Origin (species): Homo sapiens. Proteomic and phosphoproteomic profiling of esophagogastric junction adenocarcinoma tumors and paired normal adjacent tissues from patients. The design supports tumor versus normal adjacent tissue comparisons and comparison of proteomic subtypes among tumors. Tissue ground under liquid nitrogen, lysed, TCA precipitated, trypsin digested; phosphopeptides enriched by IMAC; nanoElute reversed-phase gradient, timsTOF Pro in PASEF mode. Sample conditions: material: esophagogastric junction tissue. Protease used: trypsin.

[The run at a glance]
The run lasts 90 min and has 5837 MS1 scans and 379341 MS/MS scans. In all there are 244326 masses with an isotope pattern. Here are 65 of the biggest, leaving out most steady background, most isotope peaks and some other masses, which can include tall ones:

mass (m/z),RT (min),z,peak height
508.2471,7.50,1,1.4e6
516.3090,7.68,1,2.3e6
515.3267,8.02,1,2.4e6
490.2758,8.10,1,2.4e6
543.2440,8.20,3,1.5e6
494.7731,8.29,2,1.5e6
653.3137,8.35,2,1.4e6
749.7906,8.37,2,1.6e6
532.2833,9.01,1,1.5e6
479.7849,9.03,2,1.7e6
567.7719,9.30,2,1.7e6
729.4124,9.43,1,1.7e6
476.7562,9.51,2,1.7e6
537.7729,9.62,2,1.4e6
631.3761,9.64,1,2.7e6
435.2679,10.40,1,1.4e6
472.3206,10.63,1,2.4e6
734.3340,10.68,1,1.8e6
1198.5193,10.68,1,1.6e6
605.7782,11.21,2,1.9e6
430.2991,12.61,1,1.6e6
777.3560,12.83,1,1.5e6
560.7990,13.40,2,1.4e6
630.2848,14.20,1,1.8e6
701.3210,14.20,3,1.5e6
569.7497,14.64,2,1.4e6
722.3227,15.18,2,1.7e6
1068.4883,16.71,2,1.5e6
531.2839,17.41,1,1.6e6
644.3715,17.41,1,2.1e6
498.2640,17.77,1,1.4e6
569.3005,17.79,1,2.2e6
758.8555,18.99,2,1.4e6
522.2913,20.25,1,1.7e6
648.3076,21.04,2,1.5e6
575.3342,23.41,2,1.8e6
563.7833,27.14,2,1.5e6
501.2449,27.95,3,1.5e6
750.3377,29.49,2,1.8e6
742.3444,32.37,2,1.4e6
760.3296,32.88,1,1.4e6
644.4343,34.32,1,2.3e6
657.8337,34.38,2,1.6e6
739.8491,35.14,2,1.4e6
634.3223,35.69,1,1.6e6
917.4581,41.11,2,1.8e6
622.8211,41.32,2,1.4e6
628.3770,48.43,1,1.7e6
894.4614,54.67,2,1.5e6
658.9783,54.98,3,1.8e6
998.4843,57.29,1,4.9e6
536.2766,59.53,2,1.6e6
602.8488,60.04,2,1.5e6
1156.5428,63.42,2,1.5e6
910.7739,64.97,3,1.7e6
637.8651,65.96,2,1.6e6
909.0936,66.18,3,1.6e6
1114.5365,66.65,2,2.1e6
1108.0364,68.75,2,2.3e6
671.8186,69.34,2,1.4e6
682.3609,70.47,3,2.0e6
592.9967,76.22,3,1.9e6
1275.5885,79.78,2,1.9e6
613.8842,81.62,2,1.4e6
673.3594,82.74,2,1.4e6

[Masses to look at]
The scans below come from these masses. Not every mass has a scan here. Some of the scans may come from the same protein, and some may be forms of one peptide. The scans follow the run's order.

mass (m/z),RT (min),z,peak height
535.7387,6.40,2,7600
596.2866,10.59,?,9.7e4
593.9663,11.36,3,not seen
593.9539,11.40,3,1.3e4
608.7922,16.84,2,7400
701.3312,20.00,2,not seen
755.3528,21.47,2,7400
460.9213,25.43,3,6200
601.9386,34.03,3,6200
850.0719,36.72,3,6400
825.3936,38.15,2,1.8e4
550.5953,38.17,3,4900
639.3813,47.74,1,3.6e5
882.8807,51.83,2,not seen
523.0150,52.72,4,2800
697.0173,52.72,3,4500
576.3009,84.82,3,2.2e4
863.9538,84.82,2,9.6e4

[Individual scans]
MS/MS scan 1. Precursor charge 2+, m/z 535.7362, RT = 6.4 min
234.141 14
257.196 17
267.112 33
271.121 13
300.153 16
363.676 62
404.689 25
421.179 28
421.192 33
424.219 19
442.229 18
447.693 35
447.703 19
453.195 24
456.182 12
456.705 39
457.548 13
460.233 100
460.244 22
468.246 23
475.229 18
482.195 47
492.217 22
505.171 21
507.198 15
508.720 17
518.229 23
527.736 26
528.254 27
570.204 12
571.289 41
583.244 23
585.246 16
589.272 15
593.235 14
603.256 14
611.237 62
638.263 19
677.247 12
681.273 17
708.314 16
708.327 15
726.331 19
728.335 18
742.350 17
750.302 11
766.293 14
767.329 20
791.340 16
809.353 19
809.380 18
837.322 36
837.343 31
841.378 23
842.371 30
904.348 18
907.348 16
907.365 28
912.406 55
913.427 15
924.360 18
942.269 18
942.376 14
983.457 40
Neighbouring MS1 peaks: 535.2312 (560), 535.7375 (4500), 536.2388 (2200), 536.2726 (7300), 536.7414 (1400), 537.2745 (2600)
Annotation: y2 +SK = 234.141 | y4 +PE = 460.244 | y5 +E = 589.272 | y6 +H = 726.331 | y6(2+) = 363.676 | y7 +D = 841.378 | y7(2+) = 421.192 | y8 +A = 912.406 | y8(2+) = 456.705 | y9 +A = 983.457 | y9(2+) = 492.217 | b5 = 482.195 | b6 +E = 611.237 | b8 +PE = 837.343 | b9 +S = 924.360 | y4-H2O = 442.229 | y6-H2O = 708.327 | y8-H2O(2+) = 447.703 | b6-H2O = 593.235 | a6 = 583.244
Ranked matches:
1) SAADHEPESK, very strong, 99%

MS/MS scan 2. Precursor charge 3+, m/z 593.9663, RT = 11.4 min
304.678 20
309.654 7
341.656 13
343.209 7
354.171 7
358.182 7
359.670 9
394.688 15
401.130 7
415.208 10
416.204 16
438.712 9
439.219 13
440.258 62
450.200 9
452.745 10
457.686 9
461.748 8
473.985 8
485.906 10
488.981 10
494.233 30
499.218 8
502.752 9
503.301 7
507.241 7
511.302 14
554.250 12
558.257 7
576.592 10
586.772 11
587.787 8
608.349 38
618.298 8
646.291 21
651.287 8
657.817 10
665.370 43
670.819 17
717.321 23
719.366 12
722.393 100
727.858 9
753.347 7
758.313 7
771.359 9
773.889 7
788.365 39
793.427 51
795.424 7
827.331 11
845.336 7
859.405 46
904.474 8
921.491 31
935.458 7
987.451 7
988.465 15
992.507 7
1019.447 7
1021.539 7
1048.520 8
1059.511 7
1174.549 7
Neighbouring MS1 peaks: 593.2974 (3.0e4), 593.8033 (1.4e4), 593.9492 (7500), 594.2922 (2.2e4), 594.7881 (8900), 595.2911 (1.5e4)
Annotation: y3 +PAR = 343.209 | y4 +P = 440.258 | y5 +A = 511.302 | y6 +P = 608.349 | y6(2+) = 304.678 | y7 +G = 665.370 | y8 +G = 722.393 | y9 +A = 793.427 | y10 +Q = 921.491 | b7 = 646.291 | b8 +A = 717.321 | b9 +A = 788.365 | b9(2+) = 394.688 | b10 +A = 859.405 | b11 +Q = 987.451 | b11(2+) = 494.233 | b13(2+) +AG = 558.257 | b14(2+) +G = 586.772 | b16(2+) +PA = 670.819 | y10-NH3 = 904.474 | a7 = 618.298
Ranked matches:
1) PHPGEGAAAAQAGGPAPPAR, very strong, 99%

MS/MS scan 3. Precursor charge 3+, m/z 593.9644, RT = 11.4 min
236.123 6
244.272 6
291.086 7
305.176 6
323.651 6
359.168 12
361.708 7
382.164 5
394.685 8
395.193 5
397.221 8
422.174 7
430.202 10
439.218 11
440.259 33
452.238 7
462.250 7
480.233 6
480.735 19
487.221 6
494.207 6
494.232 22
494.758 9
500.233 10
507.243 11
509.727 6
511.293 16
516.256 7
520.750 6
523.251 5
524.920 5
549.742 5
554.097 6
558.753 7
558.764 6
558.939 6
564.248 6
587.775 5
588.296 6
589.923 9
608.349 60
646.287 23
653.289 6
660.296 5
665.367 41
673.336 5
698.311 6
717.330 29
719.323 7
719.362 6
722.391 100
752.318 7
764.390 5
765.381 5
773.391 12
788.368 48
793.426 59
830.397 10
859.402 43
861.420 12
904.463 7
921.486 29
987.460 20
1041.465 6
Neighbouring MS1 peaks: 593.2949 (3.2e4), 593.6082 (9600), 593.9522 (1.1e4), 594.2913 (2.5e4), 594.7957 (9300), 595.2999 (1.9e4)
The same precursor as scan 2 and at about the same time. Recurring here: scan 2's b11(2+), y4, y5, y6, y7, y8, y9 and y10.
Annotation: y4 = 440.259 | y5 +A = 511.293 | y6 +P = 608.349 | y7 +G = 665.367 | y8 +G = 722.391 | y8(2+) = 361.708 | y9 +A = 793.426 | y9(2+) = 397.221 | y10 +Q = 921.486 | y18(2+) = 773.391 | b7 = 646.287 | b7(2+) = 323.651 | b8 +A = 717.330 | b8(2+) = 359.168 | b9 +A = 788.368 | b9(2+) = 394.685 | b10 +A = 859.402 | b10(2+) = 430.202 | b11 +Q = 987.460 | b11(2+) = 494.232 | y10-NH3 = 904.463 | y18-H2O(2+) = 764.390 | b5-H2O = 500.233 | b12-NH3 = 1041.465 | b12-H2O(2+) = 520.750 | b13-NH3(2+) = 549.742 | precursor-NH3(3+) = 588.296
Ranked matches:
1) PHPGEGAAAAQAGGPAPPAR, very strong, 99%

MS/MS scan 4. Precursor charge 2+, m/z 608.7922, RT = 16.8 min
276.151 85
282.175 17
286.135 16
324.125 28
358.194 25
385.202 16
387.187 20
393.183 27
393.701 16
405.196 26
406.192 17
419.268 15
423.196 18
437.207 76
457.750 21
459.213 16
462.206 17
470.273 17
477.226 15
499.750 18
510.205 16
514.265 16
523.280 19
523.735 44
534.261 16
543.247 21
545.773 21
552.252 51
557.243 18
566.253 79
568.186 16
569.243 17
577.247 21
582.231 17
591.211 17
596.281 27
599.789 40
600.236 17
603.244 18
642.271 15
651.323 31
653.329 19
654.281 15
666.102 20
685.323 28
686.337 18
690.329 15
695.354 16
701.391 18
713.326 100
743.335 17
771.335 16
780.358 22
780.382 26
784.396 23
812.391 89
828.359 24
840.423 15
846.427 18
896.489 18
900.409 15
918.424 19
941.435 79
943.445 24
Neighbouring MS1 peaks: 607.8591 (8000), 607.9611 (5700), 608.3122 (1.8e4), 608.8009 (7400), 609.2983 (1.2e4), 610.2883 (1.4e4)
Annotation: y2 +EK = 276.151 | y3 +E = 405.196 | y5 +FV = 651.323 | y6 +E = 780.382 | y7(2+) +H = 459.213 | y8(2+) +E = 523.735 | y9(2+) +G = 552.252 | b4 = 437.207 | b5 +E = 566.253 | b6 +F = 713.326 | b7 +V = 812.391 | b8 +E = 941.435 | y3-H2O = 387.187 | y7-NH3 = 900.409 | y9-H2O(2+) = 543.247 | b8-H2O(2+) = 462.206 | a6 = 685.323 | a7 = 784.396 | precursor-H2O(2+) = 599.789
Ranked matches:
1) LGEHEFVEEK, very strong, 99%

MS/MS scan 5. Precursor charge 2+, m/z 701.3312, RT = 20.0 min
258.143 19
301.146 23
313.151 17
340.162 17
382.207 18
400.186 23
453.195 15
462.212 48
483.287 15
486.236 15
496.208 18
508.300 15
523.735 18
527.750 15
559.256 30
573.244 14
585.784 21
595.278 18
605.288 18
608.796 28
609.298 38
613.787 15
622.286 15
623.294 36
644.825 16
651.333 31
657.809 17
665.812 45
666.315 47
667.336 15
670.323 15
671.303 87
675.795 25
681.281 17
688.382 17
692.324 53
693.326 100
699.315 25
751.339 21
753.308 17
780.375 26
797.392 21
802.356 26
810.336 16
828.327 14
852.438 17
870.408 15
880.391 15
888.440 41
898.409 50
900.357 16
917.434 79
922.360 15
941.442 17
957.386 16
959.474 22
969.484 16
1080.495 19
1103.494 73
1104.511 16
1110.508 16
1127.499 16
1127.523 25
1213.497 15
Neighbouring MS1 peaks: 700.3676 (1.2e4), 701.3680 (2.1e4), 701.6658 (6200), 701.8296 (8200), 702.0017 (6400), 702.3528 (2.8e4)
Compared with scan 4, the neutral mass is about 185.08 Da heavier. Recurring here: that scan's y5, y6 and y8(2+). Moved by the same mass: that scan's b4 to 622.286 (b6 here), b5 to 751.339 (b7 here), b6 to 898.409 (b8 here).
Annotation: y5 = 651.333 | y6 +E = 780.375 | y7 +H = 917.434 | y8(2+) +E = 523.735 | y9 +G = 1103.494 | y10(2+) +L = 608.796 | y11(2+) +N = 665.812 | b6 = 622.286 | b7 +E = 751.339 | b8 +F = 898.409 | y2-H2O = 258.143 | b8-H2O = 880.391 | a8 = 870.408 | precursor-H2O(2+) = 692.324 | y10(2+) M+1 = 609.298 | y11(2+) M+1 = 666.315
Ranked matches:
1) ANLGEHEFVEEK, very strong, 99%

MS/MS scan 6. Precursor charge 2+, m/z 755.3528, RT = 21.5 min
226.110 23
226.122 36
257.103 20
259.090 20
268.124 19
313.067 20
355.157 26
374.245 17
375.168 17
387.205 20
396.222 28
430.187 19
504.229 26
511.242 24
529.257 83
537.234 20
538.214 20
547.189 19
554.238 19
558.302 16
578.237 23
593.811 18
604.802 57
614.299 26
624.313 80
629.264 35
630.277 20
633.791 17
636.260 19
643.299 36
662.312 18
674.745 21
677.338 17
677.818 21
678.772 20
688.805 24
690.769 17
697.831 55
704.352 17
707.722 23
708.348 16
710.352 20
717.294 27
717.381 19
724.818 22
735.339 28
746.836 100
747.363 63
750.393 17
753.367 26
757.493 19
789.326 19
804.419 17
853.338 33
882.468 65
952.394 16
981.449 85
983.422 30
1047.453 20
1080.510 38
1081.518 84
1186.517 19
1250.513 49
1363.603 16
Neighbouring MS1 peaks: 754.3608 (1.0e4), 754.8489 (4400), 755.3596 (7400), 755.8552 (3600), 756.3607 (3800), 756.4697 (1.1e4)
Annotation: y5 = 624.313 | y6 +E = 753.367 | y8 +NN = 981.449 | y9 +V = 1080.510 | y10(2+) +K = 604.802 | y11(2+) +D = 662.312 | y12(2+) +A = 697.831 | b4 = 430.187 | b5 +V = 529.257 | b6 +N = 643.299 | b11 = 1250.513 | b12 +I = 1363.603 | y6-H2O = 735.339 | b5-H2O = 511.242 | precursor-NH3(2+) = 746.836
Ranked matches:
1) DADKVNNEGC[Carbamidomethyl]FIK, very strong, 99%

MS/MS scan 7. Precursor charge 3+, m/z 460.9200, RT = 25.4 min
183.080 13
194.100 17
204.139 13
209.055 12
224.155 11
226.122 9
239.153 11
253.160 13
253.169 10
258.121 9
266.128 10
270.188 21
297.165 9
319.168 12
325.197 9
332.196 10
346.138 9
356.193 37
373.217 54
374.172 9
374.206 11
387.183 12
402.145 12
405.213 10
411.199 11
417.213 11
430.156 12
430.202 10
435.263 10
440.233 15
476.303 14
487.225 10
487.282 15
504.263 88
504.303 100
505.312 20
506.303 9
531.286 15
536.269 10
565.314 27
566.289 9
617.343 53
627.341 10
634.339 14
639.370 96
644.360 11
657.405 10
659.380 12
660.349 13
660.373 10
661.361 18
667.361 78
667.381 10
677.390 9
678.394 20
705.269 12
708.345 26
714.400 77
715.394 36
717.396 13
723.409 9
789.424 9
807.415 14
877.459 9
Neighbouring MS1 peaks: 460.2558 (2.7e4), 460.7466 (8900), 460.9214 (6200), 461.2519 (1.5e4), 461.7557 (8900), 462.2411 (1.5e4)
Annotation: y3 +PTR = 373.217 | y4 +M = 504.263 | y5 +L = 617.343 | y6 +P = 714.400 | y7 +Y = 877.459 | y10(2+) +RPH = 634.339 | b2 +LR = 270.188 | b4 +PH = 504.303 | b5 +Y = 667.361 | y3-NH3 = 356.193 | y4-NH3 = 487.225 | b2-NH3 = 253.169 | b4-NH3 = 487.282 | b6-NH3(2+) = 374.206 | a5 = 639.370
Ranked matches:
1) LRPHYPLMPTR, very strong, 99%

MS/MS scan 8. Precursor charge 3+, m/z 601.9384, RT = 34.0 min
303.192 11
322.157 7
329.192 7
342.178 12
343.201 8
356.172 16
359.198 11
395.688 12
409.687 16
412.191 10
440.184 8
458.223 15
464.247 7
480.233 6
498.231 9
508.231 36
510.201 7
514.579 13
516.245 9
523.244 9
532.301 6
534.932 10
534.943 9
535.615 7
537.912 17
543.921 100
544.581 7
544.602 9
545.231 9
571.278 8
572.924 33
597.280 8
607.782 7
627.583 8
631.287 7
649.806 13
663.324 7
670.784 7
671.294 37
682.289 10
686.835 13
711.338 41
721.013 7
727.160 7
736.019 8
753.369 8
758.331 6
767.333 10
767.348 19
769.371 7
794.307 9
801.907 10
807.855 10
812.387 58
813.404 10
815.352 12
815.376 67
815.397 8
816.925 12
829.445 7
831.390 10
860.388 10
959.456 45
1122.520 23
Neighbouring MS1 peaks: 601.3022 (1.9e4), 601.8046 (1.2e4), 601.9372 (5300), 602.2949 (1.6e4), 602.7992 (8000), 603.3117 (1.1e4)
Annotation: y3 +PSR = 359.198 | y5 +PD = 571.278 | y7 +GT[Dehydrated] = 711.338 | y7(2+) = 356.172 | y8 +T = 812.387 | y9 +F = 959.456 | y9(2+) = 480.233 | y10 +Y = 1122.520 | y12(2+) +IH = 686.835 | y14(2+) +PC[Carbamidomethyl] = 815.376 | y14(3+) = 543.921 | b5 = 545.231 | b6 +H = 682.289 | b15(2+) = 815.352 | y3-NH3 = 342.178 | y13-NH3(2+) = 758.331 | internal PC[Carbamidomethyl]IH = 508.231 | internal PC[Carbamidomethyl]IHY = 671.294
Ranked matches:
1) SSPC[Carbamidomethyl]IHYFTGT[Dehydrated]PDPSR, moderate, 80%
2) SSPC[Carbamidomethyl]IHYFTGTPD[Dehydrated]PSR, very weak, 5%
Localization is not certain.

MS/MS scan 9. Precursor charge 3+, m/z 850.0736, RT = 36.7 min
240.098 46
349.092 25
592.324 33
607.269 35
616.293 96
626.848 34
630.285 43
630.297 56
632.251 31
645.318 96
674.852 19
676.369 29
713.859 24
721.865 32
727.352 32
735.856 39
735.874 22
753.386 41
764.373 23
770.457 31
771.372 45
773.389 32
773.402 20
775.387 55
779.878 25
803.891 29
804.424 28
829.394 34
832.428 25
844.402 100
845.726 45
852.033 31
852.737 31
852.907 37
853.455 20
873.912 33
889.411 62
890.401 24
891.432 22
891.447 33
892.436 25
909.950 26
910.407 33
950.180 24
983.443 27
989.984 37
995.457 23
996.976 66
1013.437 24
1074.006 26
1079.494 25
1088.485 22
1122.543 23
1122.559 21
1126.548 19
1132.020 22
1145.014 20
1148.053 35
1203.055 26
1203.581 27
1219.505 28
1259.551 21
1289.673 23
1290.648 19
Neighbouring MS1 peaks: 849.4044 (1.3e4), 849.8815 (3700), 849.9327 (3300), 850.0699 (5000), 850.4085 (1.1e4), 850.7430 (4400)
Annotation: y7 = 804.424 | y8 +S = 891.447 | y10 +GM = 1079.494 | y12(2+) +PL = 645.318 | y13(2+) +H = 713.859 | y14(2+) +D = 771.372 | b6 = 773.389 | b9 +YAD = 1122.543 | b10(2+) +H = 630.297 | b14(2+) = 829.394 | b20(2+) = 1145.014 | precursor-NH3(3+) = 844.402
Ranked matches:
1) YIQRPDYADHPLGMSESEQALK, strong, 90%

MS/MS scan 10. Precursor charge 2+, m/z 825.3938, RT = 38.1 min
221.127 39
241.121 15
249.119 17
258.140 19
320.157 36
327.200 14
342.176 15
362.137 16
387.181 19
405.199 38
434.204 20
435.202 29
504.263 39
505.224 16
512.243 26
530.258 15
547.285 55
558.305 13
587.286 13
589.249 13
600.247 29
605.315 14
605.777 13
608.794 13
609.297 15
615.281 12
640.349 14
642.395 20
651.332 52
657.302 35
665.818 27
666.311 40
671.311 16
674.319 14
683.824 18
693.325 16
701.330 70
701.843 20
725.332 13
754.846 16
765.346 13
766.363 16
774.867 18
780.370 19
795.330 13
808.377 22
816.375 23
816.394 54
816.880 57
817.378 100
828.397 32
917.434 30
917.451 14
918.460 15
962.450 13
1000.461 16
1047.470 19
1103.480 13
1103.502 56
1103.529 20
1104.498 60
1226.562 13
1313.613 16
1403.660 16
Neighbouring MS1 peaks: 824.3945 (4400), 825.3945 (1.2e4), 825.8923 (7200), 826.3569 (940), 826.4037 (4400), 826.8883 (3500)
Relative to scan 5, this peptide measures about 248.13 Da heavier. The peaks in common include that scan's y5, y6, y7, y9, y10(2+) and y11(2+).
Annotation: y3 +EEK = 405.199 | y4 +V = 504.263 | y5 +F = 651.332 | y6 +E = 780.370 | y7 +H = 917.434 | y9 +GE = 1103.502 | y10(2+) +L = 608.794 | y11(2+) +N = 665.818 | y12(2+) +A = 701.330 | y13(2+) +F = 774.867 | b2 +TF = 249.119 | b3 +A = 320.157 | b4 +N = 434.204 | b5 +L = 547.285 | y2-H2O = 258.140 | y3-H2O = 387.181 | y11-NH3 = 1313.613 | y11-NH3(2+) = 657.302 | y13-NH3(2+) = 766.363 | b5-NH3 = 530.258 | b6-NH3 = 587.286 | a2 = 221.127 | precursor-H2O(2+) = 816.394 | precursor-NH3(2+) = 816.880 | internal EFVE = 505.224 | y10(2+) M+1 = 609.297 | precursor-NH3(2+) M+1 = 817.378 | y9 M+1 = 1104.498
Ranked matches:
1) TFANLGEHEFVEEK, very strong, 99%

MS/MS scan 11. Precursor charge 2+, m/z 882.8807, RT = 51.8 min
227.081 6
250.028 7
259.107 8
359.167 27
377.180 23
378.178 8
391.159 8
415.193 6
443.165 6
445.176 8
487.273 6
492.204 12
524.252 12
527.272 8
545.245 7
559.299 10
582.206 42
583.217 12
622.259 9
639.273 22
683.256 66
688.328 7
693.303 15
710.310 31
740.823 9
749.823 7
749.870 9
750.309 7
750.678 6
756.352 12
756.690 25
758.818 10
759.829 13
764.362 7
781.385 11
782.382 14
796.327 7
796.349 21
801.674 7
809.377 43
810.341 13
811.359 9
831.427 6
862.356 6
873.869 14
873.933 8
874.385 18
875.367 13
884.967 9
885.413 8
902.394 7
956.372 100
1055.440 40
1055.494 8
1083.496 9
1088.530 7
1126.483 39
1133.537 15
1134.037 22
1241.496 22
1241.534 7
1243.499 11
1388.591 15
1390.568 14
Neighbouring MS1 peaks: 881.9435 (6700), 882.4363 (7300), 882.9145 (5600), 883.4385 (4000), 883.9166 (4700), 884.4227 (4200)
Annotation: y4 = 582.206 | y5 +T = 683.256 | y6 +L = 796.349 | y7 +C[Carbamidomethyl] = 956.372 | y8 +V = 1055.440 | y9 +A = 1126.483 | y10 +D = 1241.496 | y12(2+) +QF = 758.818 | b3 +FTQ = 377.180 | b4 +F = 524.252 | b5 +D = 639.273 | b6 +A = 710.310 | b7 +V = 809.377 | y12-H2O(2+) = 749.823 | y12-NH3(2+) = 750.309 | b3-H2O = 359.167 | a7 = 781.385 | precursor-H2O(2+) = 873.869 | internal QFD = 391.159 | internal TQFD = 492.204
Ranked matches:
1) FTQFDAVC[Carbamidomethyl]LTC[Carbamidomethyl]C[Carbamidomethyl]SR, very strong, 99%

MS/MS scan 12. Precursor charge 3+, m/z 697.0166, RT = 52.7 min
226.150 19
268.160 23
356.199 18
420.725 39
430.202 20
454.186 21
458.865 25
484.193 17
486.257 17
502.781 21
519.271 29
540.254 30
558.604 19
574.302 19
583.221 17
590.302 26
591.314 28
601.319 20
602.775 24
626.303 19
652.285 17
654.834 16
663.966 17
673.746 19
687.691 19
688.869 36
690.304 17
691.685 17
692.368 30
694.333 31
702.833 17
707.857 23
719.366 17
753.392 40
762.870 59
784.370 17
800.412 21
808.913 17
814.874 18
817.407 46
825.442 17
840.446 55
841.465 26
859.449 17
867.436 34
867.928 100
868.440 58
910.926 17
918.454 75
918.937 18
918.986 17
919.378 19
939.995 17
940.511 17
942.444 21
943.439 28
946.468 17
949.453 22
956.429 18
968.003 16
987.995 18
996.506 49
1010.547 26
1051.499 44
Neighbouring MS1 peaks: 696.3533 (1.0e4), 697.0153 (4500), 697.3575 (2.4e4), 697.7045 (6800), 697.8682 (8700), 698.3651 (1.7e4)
Annotation: y4 = 519.271 | y5 +A = 590.302 | y7 +HL = 840.446 | y7(2+) = 420.725 | y9 +AV = 1010.547 | y10(2+) +H = 574.302 | y14(2+) = 817.407 | y15(2+) +T = 867.928 | y16(2+) +T = 918.454 | y17(2+) +V = 968.003 | y18(2+) +G = 996.506 | b9 = 942.444 | b10(2+) +H = 540.254 | y18-NH3(2+) = 987.995
Ranked matches:
1) PGVTTEEIDHAVHLAC[Carbamidomethyl]IAR, very strong, 99%

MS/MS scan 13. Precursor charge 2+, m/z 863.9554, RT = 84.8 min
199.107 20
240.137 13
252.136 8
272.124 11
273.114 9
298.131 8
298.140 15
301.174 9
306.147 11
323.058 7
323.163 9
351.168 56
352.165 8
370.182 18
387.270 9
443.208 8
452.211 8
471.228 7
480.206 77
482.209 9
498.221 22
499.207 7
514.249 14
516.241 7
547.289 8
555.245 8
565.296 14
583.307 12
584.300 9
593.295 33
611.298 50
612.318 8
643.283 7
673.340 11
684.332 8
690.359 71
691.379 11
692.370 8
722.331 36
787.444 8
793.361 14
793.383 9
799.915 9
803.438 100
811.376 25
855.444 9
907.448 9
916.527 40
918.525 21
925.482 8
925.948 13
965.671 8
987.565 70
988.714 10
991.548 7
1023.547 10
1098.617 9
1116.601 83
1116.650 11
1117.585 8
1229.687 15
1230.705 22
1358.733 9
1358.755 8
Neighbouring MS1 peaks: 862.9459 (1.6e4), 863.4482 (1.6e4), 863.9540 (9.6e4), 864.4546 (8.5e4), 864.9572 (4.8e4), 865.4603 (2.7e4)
Annotation: y3 +LVR = 387.270 | y6 +GMD = 690.359 | y7 +L = 803.438 | y8 +L = 916.527 | y9 +A = 987.565 | y10 +E = 1116.601 | y11 +I = 1229.687 | y12 +E = 1358.733 | b3 +EPA = 298.140 | b5 +AE = 498.221 | b6 +I = 611.298 | b8 +EA = 811.376 | y6-NH3 = 673.340 | b4-H2O = 351.168 | b5-H2O = 480.206 | b6-H2O = 593.295 | b7-H2O = 722.331 | b8-H2O = 793.383 | a2 = 199.107 | a6 = 583.307 | precursor-NH3(2+) = 855.444 | internal AAE = 272.124
Ranked matches:
1) EPAAEIEALLGMDLVR, very strong, 99%

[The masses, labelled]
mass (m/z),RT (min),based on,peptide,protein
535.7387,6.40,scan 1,SAADHEPESK,SCRN1
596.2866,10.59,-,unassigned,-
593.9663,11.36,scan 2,PHPGEGAAAAQAGGPAPPAR,COPZ2
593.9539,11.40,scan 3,PHPGEGAAAAQAGGPAPPAR,COPZ2
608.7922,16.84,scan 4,LGEHEFVEEK,SAE1
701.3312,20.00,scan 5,ANLGEHEFVEEK,SAE1
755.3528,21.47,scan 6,DADKVNNEGC[Carbamidomethyl]FIK,TSPAN6
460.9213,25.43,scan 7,LRPHYPLMPTR,METAP1
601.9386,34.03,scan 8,SSPC[Carbamidomethyl]IHYFTGT[Dehydrated]PDPSR (site uncertain),SCRN1
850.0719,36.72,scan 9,YIQRPDYADHPLGMSESEQALK,METAP1
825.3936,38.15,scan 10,TFANLGEHEFVEEK,SAE1
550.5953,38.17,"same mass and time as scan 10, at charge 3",TFANLGEHEFVEEK,SAE1
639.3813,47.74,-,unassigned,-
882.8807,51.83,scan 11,FTQFDAVC[Carbamidomethyl]LTC[Carbamidomethyl]C[Carbamidomethyl]SR,SAE1
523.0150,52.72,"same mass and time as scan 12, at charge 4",PGVTTEEIDHAVHLAC[Carbamidomethyl]IAR,METAP1
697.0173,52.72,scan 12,PGVTTEEIDHAVHLAC[Carbamidomethyl]IAR,METAP1
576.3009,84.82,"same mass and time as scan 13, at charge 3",EPAAEIEALLGMDLVR,SCRN1
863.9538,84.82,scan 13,EPAAEIEALLGMDLVR,SCRN1

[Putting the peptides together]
- Scans 1, 8 and 13: 3 peptides of Secernin-1 (SCRN1, Q12765). These scans cover residues 42-51, 99-114 and 287-302 of its 414 residues.
- Scans 4, 5, 10 and 11: 4 peptides of SUMO-activating enzyme subunit 1 (SAE1, Q9UBE0). These scans cover residues 123-136 and 165-178 of its 346 residues.
- Scans 7, 9 and 12: 3 peptides of Methionine aminopeptidase 1 (METAP1, P53582). These scans cover residues 87-97, 102-123 and 159-177 of its 386 residues.